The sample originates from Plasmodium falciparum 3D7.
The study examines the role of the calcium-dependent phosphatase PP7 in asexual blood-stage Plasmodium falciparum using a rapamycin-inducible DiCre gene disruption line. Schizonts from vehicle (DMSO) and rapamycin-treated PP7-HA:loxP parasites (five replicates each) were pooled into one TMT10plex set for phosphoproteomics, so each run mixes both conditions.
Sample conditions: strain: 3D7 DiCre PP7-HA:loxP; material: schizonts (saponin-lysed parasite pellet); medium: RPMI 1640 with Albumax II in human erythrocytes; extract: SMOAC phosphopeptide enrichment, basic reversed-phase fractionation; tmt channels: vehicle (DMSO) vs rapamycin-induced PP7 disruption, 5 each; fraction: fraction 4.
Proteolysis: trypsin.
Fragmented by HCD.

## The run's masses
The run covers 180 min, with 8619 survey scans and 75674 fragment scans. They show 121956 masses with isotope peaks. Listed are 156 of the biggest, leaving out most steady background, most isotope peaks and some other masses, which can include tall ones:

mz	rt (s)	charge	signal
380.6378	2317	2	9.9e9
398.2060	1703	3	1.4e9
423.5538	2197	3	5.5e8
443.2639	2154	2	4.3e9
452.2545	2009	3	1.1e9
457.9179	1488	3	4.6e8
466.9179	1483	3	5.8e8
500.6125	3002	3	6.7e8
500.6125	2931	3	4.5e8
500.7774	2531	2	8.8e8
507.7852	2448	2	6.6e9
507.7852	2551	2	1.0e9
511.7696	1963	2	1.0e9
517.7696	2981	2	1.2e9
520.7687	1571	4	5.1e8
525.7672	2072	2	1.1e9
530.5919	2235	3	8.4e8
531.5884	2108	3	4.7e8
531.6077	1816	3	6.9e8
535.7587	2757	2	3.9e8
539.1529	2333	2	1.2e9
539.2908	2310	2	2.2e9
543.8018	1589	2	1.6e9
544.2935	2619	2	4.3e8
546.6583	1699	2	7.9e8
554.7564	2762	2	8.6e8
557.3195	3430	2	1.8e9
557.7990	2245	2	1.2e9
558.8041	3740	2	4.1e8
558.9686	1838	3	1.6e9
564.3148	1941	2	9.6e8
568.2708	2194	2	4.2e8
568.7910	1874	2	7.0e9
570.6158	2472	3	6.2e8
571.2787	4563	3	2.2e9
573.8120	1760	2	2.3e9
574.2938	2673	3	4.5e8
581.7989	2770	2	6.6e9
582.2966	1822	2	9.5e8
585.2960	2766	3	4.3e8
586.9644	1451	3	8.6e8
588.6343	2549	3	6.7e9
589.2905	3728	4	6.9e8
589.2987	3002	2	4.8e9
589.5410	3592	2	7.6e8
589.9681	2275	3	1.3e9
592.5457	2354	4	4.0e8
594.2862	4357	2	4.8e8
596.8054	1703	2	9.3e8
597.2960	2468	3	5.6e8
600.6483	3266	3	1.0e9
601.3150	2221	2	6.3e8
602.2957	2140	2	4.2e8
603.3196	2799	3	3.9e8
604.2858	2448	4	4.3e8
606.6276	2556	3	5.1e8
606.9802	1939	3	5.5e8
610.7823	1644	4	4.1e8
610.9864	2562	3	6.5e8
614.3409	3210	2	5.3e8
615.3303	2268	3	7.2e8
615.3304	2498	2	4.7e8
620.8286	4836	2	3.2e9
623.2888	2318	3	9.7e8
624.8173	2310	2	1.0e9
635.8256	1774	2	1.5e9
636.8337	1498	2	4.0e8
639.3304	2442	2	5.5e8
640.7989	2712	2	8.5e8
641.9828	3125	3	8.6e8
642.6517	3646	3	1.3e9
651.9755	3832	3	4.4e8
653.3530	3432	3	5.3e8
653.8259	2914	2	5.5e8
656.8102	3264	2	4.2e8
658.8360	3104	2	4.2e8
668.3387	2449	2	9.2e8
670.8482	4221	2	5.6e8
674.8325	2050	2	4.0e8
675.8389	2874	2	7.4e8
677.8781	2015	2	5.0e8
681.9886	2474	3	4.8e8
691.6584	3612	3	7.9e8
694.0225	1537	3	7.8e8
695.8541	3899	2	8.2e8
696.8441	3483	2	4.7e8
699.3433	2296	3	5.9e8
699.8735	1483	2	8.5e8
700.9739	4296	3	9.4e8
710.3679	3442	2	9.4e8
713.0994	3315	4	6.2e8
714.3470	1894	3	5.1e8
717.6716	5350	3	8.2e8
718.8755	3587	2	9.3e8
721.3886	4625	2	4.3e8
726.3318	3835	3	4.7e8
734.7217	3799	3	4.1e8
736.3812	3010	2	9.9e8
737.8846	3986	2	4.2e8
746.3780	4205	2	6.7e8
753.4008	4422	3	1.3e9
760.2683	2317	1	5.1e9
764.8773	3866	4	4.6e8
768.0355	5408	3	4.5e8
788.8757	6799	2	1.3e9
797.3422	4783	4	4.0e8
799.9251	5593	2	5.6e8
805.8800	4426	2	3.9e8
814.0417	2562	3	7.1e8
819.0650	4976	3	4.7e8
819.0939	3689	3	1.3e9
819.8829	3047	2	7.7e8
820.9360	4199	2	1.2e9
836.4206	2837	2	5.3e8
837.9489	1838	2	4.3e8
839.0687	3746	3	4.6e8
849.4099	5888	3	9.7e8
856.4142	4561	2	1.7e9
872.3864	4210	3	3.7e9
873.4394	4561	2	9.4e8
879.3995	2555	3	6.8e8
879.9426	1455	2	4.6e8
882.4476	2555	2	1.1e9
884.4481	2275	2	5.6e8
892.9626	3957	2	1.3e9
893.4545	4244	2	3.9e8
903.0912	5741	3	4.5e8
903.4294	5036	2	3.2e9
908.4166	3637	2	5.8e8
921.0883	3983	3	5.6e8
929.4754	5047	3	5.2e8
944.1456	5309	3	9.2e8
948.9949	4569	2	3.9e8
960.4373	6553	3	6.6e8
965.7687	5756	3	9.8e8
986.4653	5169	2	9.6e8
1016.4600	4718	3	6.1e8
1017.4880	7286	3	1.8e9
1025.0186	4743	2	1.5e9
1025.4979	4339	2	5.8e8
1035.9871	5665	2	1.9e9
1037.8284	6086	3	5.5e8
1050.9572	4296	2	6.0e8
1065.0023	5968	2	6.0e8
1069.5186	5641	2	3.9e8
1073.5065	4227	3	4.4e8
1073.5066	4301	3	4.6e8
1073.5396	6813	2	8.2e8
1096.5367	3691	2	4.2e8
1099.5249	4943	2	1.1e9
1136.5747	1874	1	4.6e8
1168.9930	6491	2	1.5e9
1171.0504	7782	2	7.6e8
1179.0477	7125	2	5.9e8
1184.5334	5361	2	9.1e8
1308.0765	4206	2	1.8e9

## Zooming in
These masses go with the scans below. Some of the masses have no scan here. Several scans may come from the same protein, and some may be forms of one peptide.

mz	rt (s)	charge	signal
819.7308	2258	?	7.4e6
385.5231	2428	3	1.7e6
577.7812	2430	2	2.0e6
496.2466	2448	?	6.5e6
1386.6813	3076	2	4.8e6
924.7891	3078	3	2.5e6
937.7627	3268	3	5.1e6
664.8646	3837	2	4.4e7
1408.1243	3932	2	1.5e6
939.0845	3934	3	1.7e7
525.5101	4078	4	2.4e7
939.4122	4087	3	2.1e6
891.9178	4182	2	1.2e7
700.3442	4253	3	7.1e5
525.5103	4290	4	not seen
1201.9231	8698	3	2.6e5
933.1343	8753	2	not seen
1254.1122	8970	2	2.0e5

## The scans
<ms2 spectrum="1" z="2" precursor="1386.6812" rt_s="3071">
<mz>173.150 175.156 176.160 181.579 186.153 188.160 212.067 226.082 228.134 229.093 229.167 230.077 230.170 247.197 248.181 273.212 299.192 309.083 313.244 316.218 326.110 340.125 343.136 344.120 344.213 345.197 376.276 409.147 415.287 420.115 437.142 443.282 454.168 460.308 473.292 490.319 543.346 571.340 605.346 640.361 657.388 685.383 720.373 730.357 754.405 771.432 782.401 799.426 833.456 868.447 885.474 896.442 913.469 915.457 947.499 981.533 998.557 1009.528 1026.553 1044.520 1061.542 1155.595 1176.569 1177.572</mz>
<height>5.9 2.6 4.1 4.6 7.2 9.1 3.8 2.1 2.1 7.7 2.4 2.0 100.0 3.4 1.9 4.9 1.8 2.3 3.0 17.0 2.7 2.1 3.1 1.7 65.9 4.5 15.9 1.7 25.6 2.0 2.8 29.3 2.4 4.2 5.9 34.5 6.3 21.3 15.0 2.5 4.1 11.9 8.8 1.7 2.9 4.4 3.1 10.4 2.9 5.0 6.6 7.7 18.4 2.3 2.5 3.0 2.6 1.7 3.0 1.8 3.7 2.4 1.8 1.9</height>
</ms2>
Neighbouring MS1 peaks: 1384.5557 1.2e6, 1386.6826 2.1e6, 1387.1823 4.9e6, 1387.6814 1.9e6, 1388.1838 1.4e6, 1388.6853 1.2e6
Candidate sequences:
  (+229.16)-NVQNNNIENNNVDNNIDDNK(+229.16): 99%
Source protein: Uncharacterized protein (PF3D7_0608900, C6KST6)
Assigned peaks: y1 (376.276), y2 (490.319), y3 (605.346), y4 (720.373), y5 (833.456), y6 (947.499), y7 (1061.542), y8 (1176.569), b1 (344.213), b2 (443.282), b3 (571.340), b4 (685.383), b5 (799.426), b6 (913.469), b7 (1026.553), b8 (1155.595), y2-17 (473.292), y7-17 (1044.520), b5-17 (782.401), b6-17 (896.442), b7-17 (1009.528), a1 (316.218), a2 (415.287), a3 (543.346), a4 (657.388), a5 (771.432), a6 (885.474), a7 (998.557), internal VQ (228.134), internal NN (229.093), internal DN (230.077), internal NNN (343.136), internal DNN (344.120), intact tag (230.170), y8 M+1 (1177.572)

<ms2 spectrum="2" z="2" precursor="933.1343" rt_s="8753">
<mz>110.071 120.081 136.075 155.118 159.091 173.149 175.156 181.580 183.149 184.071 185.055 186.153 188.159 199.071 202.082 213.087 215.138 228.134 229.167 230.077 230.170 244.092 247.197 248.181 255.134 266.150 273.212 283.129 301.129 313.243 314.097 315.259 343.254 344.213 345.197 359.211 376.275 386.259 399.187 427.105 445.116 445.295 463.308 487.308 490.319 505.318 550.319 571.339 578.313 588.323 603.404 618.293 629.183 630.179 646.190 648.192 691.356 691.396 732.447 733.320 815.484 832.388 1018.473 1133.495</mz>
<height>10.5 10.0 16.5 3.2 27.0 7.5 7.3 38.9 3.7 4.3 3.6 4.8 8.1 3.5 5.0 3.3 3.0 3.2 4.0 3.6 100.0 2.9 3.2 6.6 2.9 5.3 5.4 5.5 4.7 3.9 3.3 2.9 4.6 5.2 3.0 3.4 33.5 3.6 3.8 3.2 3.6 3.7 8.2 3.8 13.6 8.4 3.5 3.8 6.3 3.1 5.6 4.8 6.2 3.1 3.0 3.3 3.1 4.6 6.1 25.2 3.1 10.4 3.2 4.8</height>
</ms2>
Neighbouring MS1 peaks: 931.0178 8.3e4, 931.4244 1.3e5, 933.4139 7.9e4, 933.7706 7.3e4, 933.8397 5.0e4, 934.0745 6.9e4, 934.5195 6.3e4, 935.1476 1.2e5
Candidate sequences: unassigned

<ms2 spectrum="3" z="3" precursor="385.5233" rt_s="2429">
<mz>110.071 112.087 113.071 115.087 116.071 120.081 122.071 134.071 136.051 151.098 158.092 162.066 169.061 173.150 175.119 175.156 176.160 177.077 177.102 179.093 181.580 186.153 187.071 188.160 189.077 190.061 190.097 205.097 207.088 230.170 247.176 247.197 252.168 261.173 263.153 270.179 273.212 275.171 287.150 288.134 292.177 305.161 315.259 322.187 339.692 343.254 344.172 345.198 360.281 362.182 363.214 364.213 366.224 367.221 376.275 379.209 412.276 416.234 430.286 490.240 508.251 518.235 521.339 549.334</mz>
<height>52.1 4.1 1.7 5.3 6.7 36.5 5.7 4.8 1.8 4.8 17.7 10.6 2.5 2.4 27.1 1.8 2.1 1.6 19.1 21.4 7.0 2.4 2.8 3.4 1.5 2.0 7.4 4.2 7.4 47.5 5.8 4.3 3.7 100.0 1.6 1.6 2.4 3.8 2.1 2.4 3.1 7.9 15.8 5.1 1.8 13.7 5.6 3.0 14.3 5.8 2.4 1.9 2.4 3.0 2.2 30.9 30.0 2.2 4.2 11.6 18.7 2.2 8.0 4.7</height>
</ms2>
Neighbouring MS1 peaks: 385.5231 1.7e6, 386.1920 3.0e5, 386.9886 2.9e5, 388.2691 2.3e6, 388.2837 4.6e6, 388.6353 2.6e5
Candidate sequences:
  (+229.16)-LS(+79.97)HEGFR: 99%
Source protein: 26S protease regulatory subunit 6A, putative (PF3D7_1130400, Q8II60)
Assigned peaks: y1 (175.119), y2 (322.187), y3 (379.209), y4 (508.251), b1 (343.254), y1-17 (158.092), y2-17 (305.161), y3-17 (362.182), y4-18 (490.240), b2-98 (412.276), b3-98 (549.334), b3-98(2+) (275.171), b4-98(2+) (339.692), a1 (315.259), internal EG-18 (169.061), internal GF-28 (177.102), internal EG (187.071), internal GF (205.097), imm. H (110.071), imm. R-17 (112.087), imm. F (120.081), intact tag (230.170)

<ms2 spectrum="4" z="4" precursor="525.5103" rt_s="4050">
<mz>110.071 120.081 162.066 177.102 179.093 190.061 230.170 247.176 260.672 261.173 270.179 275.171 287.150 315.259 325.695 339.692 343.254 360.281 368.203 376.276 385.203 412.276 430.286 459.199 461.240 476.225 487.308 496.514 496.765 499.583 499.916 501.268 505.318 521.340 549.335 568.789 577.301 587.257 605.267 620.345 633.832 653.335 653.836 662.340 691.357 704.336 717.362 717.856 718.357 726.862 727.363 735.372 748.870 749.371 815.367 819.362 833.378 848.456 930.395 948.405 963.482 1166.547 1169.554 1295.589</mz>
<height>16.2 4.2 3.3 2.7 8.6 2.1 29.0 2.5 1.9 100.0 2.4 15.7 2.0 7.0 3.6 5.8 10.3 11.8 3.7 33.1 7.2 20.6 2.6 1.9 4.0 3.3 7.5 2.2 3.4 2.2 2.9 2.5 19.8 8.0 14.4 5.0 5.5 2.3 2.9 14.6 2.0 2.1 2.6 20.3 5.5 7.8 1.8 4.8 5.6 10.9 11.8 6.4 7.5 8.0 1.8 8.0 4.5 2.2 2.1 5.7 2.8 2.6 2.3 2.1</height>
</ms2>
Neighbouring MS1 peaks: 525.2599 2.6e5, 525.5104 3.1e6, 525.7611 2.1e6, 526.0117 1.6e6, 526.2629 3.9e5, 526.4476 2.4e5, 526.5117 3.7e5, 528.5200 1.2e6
Candidate sequences:
  (+229.16)-LS(+79.97)HEGFRDIDDEK(+229.16): 99%
Source protein: 26S protease regulatory subunit 6A, putative (PF3D7_1130400, Q8II60)
Assigned peaks: y1 (376.276), y2 (505.318), y3 (620.345), y4 (735.372), y5 (848.456), y6 (963.482), y8(2+) (633.832), y9(2+) (662.340), y10(2+) (726.862), b1 (343.254), b5 (833.378), y2-18 (487.308), y4-18 (717.362), y9-18(2+) (653.335), y10-18(2+) (717.856), b2-98 (412.276), b3-98 (549.335), b3-98(2+) (275.171), b4-98(2+) (339.692), b5-18 (815.367), b5-98(2+) (368.203), b8-98(2+) (577.301), b10-98(2+) (691.357), b11-98(2+) (748.870), a1 (315.259), internal GFRD (476.225), imm. H (110.071), imm. F (120.081), intact tag (230.170), y9-18(2+) M+1 (653.836), y10-18(2+) M+1 (718.357), y10(2+) M+1 (727.363), b11-98(2+) M+1 (749.371)

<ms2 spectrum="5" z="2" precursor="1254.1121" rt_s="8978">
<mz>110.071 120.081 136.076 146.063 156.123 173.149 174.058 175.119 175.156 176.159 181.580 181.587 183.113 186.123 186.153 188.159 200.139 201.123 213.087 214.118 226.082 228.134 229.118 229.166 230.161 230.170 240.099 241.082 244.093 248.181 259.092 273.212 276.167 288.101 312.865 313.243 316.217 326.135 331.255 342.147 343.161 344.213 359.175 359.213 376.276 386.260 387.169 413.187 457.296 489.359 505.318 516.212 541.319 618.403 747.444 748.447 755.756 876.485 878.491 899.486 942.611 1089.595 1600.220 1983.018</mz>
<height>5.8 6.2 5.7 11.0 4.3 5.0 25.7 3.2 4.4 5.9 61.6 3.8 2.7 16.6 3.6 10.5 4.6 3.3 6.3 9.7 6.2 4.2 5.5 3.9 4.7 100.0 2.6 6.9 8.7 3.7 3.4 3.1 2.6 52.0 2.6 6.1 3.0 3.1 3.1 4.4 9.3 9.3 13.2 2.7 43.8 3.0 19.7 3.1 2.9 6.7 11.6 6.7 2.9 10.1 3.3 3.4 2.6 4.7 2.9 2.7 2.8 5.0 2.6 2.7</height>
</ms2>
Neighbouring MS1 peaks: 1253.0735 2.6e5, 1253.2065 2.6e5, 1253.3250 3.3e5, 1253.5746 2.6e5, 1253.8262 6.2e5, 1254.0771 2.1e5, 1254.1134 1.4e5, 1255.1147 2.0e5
Candidate sequences:
  (+42.01)-MNVENIFGNEEVNVEEIEK(+229.16): 99%
Source protein: 26S protease regulatory subunit 6A, putative (PF3D7_1130400, Q8II60)
Assigned peaks: y1 (376.276), y2 (505.318), y3 (618.403), y4 (747.444), y5 (876.485), y7 (1089.595), b1 (174.058), b2 (288.101), b3 (387.169), b4 (516.212), a1 (146.063), a3 (359.175), internal NVE (343.161), imm. F (120.081), intact tag (230.170)

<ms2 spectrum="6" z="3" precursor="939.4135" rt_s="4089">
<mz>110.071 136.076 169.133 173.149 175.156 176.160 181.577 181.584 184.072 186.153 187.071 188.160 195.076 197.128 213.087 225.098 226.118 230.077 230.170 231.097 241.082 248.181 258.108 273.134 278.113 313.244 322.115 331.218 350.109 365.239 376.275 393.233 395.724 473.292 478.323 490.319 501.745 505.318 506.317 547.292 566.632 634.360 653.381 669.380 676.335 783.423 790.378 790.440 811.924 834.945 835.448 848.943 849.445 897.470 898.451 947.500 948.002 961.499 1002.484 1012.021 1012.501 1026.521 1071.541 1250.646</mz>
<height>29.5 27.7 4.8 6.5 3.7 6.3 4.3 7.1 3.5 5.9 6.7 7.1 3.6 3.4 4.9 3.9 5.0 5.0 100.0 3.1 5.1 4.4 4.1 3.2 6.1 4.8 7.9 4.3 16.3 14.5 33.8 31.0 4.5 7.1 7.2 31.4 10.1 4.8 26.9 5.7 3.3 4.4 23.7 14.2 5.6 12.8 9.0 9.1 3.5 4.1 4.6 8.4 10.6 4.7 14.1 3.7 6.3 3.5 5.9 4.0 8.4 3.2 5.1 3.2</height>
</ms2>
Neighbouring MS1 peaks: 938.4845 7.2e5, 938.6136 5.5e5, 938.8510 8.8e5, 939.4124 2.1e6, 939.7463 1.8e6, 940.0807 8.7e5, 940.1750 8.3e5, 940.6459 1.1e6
Candidate sequences:
  (+229.16)-YIYNN(+0.98)NY(+79.97)NNDEPSDHYNK(+229.16): 55%
  (+229.16)-YIYNNN(+0.98)Y(+79.97)NNDEPSDHYNK(+229.16): 25%
Source protein: Uncharacterized protein (PF3D7_0608900, C6KST6), if the peptide is right
Assigned peaks for the leading candidate: y1 (376.275), y2 (490.319), y3 (653.381), y4 (790.440), y4(2+) (395.724), b1 (393.233), b2 (506.317), b3 (669.380), b4 (783.423), b5 (898.451), b6 (1012.501), y2-17 (473.292), y7-18 (1071.541), a1 (365.239), a2 (478.323), internal NN(+0.98) (230.077), internal YN (278.113), imm. H (110.071), imm. Y (136.076), intact tag (230.170)

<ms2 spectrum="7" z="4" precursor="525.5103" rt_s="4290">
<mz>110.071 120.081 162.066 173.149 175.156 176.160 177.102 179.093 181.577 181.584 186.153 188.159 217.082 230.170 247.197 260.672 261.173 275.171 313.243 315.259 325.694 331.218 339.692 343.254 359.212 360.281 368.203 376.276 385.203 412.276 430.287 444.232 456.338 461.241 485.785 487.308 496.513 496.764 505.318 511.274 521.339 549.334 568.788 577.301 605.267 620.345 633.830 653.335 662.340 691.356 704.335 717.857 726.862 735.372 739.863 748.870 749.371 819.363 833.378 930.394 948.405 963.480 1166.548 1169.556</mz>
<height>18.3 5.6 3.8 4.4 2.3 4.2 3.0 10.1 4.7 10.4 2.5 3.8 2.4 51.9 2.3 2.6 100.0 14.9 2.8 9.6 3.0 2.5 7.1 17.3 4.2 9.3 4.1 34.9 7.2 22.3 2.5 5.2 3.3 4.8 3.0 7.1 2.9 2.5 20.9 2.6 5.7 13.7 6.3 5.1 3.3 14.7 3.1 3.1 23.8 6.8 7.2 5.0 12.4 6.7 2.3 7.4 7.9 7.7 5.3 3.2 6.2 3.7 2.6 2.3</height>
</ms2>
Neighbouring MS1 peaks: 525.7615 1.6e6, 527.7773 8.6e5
Same precursor as scan 4, but 4 min later. Shared peaks include that scan's y1, y2, y3, y4, y6, y8(2+), y9(2+) and y10(2+).
Candidate sequences:
  (+229.16)-LS(+79.97)HEGFRDIDDEK(+229.16): 99%
Source protein: 26S protease regulatory subunit 6A, putative (PF3D7_1130400, Q8II60)
Assigned peaks: y1 (376.276), y2 (505.318), y3 (620.345), y4 (735.372), y6 (963.480), y8(2+) (633.830), y9(2+) (662.340), y10(2+) (726.862), b1 (343.254), b5 (833.378), y2-18 (487.308), y9-18(2+) (653.335), y10-18(2+) (717.857), b2-98 (412.276), b3-98 (549.334), b3-98(2+) (275.171), b4-98(2+) (339.692), b5-98(2+) (368.203), b8-98(2+) (577.301), b10-98(2+) (691.356), b11-98(2+) (748.870), a1 (315.259), imm. H (110.071), imm. F (120.081), intact tag (230.170), b11-98(2+) M+1 (749.371)

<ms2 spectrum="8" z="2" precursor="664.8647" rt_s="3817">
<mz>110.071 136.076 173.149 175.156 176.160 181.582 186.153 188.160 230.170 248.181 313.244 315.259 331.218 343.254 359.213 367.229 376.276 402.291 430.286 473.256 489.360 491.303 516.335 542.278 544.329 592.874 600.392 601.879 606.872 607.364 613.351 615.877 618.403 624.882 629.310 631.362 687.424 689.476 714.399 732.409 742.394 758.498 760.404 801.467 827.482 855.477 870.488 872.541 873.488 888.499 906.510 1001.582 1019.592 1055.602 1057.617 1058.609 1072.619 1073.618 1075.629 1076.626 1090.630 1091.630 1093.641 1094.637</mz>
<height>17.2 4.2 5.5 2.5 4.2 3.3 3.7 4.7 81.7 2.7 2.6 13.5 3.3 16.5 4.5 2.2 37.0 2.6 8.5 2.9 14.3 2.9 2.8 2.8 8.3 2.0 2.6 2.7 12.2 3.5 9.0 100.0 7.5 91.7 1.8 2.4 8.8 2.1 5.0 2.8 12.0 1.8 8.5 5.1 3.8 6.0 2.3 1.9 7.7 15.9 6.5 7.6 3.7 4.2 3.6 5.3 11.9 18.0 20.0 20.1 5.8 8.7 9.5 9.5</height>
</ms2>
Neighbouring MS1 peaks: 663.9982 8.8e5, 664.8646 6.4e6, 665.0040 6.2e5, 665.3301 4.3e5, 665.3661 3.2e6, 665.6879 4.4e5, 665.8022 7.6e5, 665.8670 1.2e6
Candidate sequences:
  (+229.16)-LSNS(+79.97)EIK(+229.16): 85%
Source protein: 26S protease regulatory subunit 6A, putative (PF3D7_1130400, Q8II60)
Assigned peaks: y1 (376.276), y2 (489.360), y3 (618.403), b1 (343.254), b2 (430.286), b3 (544.329), y3-18 (600.392), y4-98 (687.424), y5-98 (801.467), y6-98 (888.499), b4-98 (613.351), b5-98 (742.394), b6-98 (855.477), a1 (315.259), a2 (402.291), a3 (516.335), p-98(2+) (615.877), intact tag (230.170)

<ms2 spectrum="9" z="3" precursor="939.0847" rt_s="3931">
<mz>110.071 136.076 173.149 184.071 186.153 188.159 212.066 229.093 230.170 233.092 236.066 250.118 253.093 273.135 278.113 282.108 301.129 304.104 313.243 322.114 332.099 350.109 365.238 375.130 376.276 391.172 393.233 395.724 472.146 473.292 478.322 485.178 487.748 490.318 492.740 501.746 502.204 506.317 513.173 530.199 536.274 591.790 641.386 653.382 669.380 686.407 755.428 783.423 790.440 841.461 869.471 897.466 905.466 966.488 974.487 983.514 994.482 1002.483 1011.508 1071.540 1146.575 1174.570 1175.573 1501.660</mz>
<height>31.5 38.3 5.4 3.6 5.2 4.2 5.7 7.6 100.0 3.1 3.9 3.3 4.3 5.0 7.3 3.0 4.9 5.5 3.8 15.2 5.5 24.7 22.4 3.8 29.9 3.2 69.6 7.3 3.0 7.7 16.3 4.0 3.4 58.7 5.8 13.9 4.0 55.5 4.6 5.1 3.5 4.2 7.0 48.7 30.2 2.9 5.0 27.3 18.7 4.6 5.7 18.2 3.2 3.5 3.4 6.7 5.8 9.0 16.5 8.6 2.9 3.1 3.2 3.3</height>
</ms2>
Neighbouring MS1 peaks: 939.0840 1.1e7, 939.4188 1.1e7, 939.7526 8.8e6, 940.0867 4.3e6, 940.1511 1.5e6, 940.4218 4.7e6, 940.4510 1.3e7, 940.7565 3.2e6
Candidate sequences:
  (+229.16)-YIYNNNYNNDEPS(+79.97)DHYNK(+229.16): 99%
Source protein: Uncharacterized protein (PF3D7_0608900, C6KST6)
Assigned peaks: y1 (376.276), y2 (490.318), y3 (653.382), y4 (790.440), y4(2+) (395.724), y5 (905.466), b1 (393.233), b2 (506.317), b3 (669.380), b4 (783.423), b5 (897.466), b6 (1011.508), b7 (1174.570), y2-17 (473.292), y6-98 (974.487), y6-98(2+) (487.748), y7-98 (1071.540), y7-98(2+) (536.274), b6-17 (994.482), a1 (365.238), a2 (478.322), a3 (641.386), a4 (755.428), a5 (869.471), a6 (983.514), a7 (1146.575), internal NN (229.093), internal YN-28 (250.118), internal DH (253.093), internal HY-28 (273.135), internal YN (278.113), internal HY (301.129), internal DHYN (530.199), imm. H (110.071), imm. Y (136.076), intact tag (230.170), b7 M+1 (1175.573)

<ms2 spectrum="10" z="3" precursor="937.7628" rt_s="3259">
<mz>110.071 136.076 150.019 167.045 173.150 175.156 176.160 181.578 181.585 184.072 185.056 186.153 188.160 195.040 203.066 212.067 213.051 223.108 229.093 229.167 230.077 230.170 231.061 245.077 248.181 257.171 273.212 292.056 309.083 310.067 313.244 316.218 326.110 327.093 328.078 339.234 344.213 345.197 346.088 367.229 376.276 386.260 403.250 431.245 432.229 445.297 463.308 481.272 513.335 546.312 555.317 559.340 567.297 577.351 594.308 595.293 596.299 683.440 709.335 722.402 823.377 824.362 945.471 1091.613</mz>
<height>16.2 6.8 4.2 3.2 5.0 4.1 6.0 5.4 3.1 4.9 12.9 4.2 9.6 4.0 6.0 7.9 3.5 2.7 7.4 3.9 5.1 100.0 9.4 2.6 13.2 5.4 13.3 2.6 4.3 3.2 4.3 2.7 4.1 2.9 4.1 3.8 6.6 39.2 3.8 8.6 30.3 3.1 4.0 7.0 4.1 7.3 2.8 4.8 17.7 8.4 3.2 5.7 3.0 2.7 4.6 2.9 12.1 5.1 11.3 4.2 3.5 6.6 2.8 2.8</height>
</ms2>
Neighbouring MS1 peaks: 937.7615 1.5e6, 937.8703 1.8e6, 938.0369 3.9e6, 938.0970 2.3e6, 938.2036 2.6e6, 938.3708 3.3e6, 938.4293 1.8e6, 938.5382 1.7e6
Candidate sequences: unknown

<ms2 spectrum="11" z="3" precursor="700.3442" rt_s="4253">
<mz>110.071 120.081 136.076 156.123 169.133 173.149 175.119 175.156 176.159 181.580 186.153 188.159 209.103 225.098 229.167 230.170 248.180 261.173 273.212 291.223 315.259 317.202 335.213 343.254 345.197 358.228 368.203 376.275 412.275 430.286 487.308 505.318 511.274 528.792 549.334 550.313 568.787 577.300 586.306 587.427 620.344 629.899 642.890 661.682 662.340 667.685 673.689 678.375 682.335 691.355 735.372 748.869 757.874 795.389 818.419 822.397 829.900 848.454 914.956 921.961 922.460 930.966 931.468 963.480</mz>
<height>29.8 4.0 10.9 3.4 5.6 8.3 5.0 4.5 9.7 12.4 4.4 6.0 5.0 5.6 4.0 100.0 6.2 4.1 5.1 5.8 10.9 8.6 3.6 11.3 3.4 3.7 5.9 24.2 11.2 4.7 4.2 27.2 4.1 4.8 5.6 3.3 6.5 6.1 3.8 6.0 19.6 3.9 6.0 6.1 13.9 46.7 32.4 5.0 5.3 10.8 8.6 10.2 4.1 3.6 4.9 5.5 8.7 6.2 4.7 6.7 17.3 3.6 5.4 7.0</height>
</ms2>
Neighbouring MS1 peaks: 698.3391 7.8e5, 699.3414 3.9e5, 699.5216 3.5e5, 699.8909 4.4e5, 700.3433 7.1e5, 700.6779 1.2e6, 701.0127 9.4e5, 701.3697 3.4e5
The same neutral mass as scan 4, at another charge, but 3 min later. The peaks in common include that scan's b1, y1, y2, y3, y4, y5, y6 and y9(2+).
Candidate sequences:
  (+229.16)-LS(+79.97)HEGFRDIDDEK(+229.16): 99%
Source protein: 26S protease regulatory subunit 6A, putative (PF3D7_1130400, Q8II60)
Assigned peaks: y1 (376.275), y2 (505.318), y3 (620.344), y4 (735.372), y5 (848.454), y6 (963.480), y9(2+) (662.340), y11(2+) (795.389), b1 (343.254), y2-18 (487.308), y12-98(2+) (829.900), b2-98 (412.275), b3-98 (549.334), b4-98 (678.375), b5-98(2+) (368.203), b8-98(2+) (577.300), b10-98(2+) (691.355), b11-98(2+) (748.869), a1 (315.259), p-98(3+) (667.685), imm. H (110.071), imm. F (120.081), intact tag (230.170)

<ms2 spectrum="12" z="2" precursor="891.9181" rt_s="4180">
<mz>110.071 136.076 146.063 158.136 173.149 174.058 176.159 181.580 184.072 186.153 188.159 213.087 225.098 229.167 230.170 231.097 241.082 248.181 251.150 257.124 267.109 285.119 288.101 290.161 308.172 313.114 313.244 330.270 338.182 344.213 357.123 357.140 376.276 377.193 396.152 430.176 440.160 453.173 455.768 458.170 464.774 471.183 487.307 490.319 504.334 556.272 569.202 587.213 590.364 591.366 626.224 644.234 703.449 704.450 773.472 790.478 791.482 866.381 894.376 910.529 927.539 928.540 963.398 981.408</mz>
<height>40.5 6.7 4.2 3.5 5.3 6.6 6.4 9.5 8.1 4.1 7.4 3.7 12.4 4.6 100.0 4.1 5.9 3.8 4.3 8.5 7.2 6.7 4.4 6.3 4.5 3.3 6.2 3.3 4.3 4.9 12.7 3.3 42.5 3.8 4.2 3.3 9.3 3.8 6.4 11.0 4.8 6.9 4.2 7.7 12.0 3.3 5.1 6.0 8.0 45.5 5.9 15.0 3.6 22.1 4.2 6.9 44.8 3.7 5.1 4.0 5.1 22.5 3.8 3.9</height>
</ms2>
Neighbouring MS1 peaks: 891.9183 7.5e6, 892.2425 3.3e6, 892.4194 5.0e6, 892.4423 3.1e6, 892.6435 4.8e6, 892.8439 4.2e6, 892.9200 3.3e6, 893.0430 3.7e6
Candidate sequences:
  (+42.01)-MNS(+79.97)TEGIHSISQK(+229.16): 70%
  (+42.01)-MNST(+79.97)EGIHSISQK(+229.16): 25%
Source protein: Structural maintenance of chromosomes protein 6, putative (PF3D7_0525200, Q8I3L3)
Assigned peaks for the leading candidate: y1 (376.276), y2 (504.334), y3 (591.366), y4 (704.450), y5 (791.482), y6 (928.540), y6(2+) (464.774), b1 (174.058), b2 (288.101), y2-17 (487.307), y5-18 (773.472), y6-18 (910.529), y6-18(2+) (455.768), b3-98 (357.123), b4-98 (458.170), b5-98 (587.213), b6-98 (644.234), b8-98 (894.376), b9-98 (981.408), a1 (146.063), internal TE-18 (213.087), internal HS (225.098), internal TE (231.097), internal IH (251.150), internal GIH (308.172), internal IHS (338.182), imm. H (110.071), intact tag (230.170)

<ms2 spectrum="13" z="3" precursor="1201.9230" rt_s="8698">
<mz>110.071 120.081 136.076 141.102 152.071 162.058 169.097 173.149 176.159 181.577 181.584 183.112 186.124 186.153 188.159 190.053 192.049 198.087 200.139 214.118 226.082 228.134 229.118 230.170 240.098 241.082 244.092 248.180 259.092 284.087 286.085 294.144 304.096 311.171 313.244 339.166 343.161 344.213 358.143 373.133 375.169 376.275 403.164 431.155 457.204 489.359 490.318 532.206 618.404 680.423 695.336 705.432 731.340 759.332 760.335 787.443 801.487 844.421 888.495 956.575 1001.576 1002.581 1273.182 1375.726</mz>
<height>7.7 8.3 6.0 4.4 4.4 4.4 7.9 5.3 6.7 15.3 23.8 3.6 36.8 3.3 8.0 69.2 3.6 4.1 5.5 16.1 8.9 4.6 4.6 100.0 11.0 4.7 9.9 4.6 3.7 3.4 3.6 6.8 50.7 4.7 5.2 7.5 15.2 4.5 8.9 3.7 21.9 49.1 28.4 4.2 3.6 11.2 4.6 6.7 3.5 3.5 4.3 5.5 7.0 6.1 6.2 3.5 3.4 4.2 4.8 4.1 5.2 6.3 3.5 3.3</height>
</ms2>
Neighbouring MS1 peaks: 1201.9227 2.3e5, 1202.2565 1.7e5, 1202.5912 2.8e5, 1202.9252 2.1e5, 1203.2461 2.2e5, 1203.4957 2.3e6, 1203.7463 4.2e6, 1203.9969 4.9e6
Compared with scan 8, this peptide measures about 2275.03 Da heavier. Recurring here: that scan's y1, y2 and y3.
Candidate sequences:
  (+42.01)-M(+15.99)NVENIFGNEEVNVEEIEK(+229.16)LS(+79.97)NSEIK(+229.16): 85%
  (+42.01)-M(+15.99)NVENIFGNEEVNVEEIEK(+229.16)LSNS(+79.97)EIK(+229.16): 5%
Source protein: 26S protease regulatory subunit 6A, putative (PF3D7_1130400, Q8II60)
Assigned peaks for the leading candidate: y1 (376.275), y2 (489.359), y3 (618.404), y4 (705.432), b1 (190.053), b2 (304.096), b3 (403.164), b4 (532.206), b6 (759.332), y4-18(2+) (344.213), y6-98 (888.495), y7-98 (1001.576), b2-64 (240.098), b2-18 (286.085), b3-64 (339.166), b6-64 (695.336), a1 (162.058), a3 (375.169), a6 (731.340), internal NVE (343.161), internal NEE (373.133), internal NVEN (457.204), imm. F (120.081), intact tag (230.170), y7-98 M+1 (1002.581)

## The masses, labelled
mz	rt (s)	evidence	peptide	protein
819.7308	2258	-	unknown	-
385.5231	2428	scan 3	(+229.16)-LS(+79.97)HEGFR	26S protease regulatory subunit 6A, putative (Q8II60)
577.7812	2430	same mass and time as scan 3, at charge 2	(+229.16)-LS(+79.97)HEGFR	26S protease regulatory subunit 6A, putative (Q8II60)
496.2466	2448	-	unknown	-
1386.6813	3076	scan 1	(+229.16)-NVQNNNIENNNVDNNIDDNK(+229.16)	Uncharacterized protein (C6KST6)
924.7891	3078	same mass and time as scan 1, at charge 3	(+229.16)-NVQNNNIENNNVDNNIDDNK(+229.16)	Uncharacterized protein (C6KST6)
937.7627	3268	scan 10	unknown	-
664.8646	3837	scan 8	(+229.16)-LSNS(+79.97)EIK(+229.16)	26S protease regulatory subunit 6A, putative (Q8II60)
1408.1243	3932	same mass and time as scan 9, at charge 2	(+229.16)-YIYNNNYNNDEPS(+79.97)DHYNK(+229.16)	Uncharacterized protein (C6KST6)
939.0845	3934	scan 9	(+229.16)-YIYNNNYNNDEPS(+79.97)DHYNK(+229.16)	Uncharacterized protein (C6KST6)
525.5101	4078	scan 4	(+229.16)-LS(+79.97)HEGFRDIDDEK(+229.16)	26S protease regulatory subunit 6A, putative (Q8II60)
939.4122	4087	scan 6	(+229.16)-YIYNN(+0.98)NY(+79.97)NNDEPSDHYNK(+229.16) (uncertain)	Uncharacterized protein (C6KST6), if the peptide is right
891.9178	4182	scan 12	(+42.01)-MNS(+79.97)TEGIHSISQK(+229.16) (site uncertain)	Structural maintenance of chromosomes protein 6, putative (Q8I3L3)
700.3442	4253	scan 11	(+229.16)-LS(+79.97)HEGFRDIDDEK(+229.16)	26S protease regulatory subunit 6A, putative (Q8II60)
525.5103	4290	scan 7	(+229.16)-LS(+79.97)HEGFRDIDDEK(+229.16)	26S protease regulatory subunit 6A, putative (Q8II60)
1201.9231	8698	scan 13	(+42.01)-M(+15.99)NVENIFGNEEVNVEEIEK(+229.16)LS(+79.97)NSEIK(+229.16) (site uncertain)	26S protease regulatory subunit 6A, putative (Q8II60)
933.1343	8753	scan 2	unknown	-
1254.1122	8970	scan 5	(+42.01)-MNVENIFGNEEVNVEEIEK(+229.16)	26S protease regulatory subunit 6A, putative (Q8II60)

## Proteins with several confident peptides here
- Scans 1 and 9: 2 peptides of Uncharacterized protein (PF3D7_0608900, C6KST6). These scans cover residues 124-143 and 597-614 of its 995 residues. Scan 6 may belong here too.
- Scans 3, 4, 5, 7, 8, 11 and 13: 5 peptides of 26S protease regulatory subunit 6A, putative (PF3D7_1130400, Q8II60). These scans cover residues 1-26 and 105-117 of its 439 residues.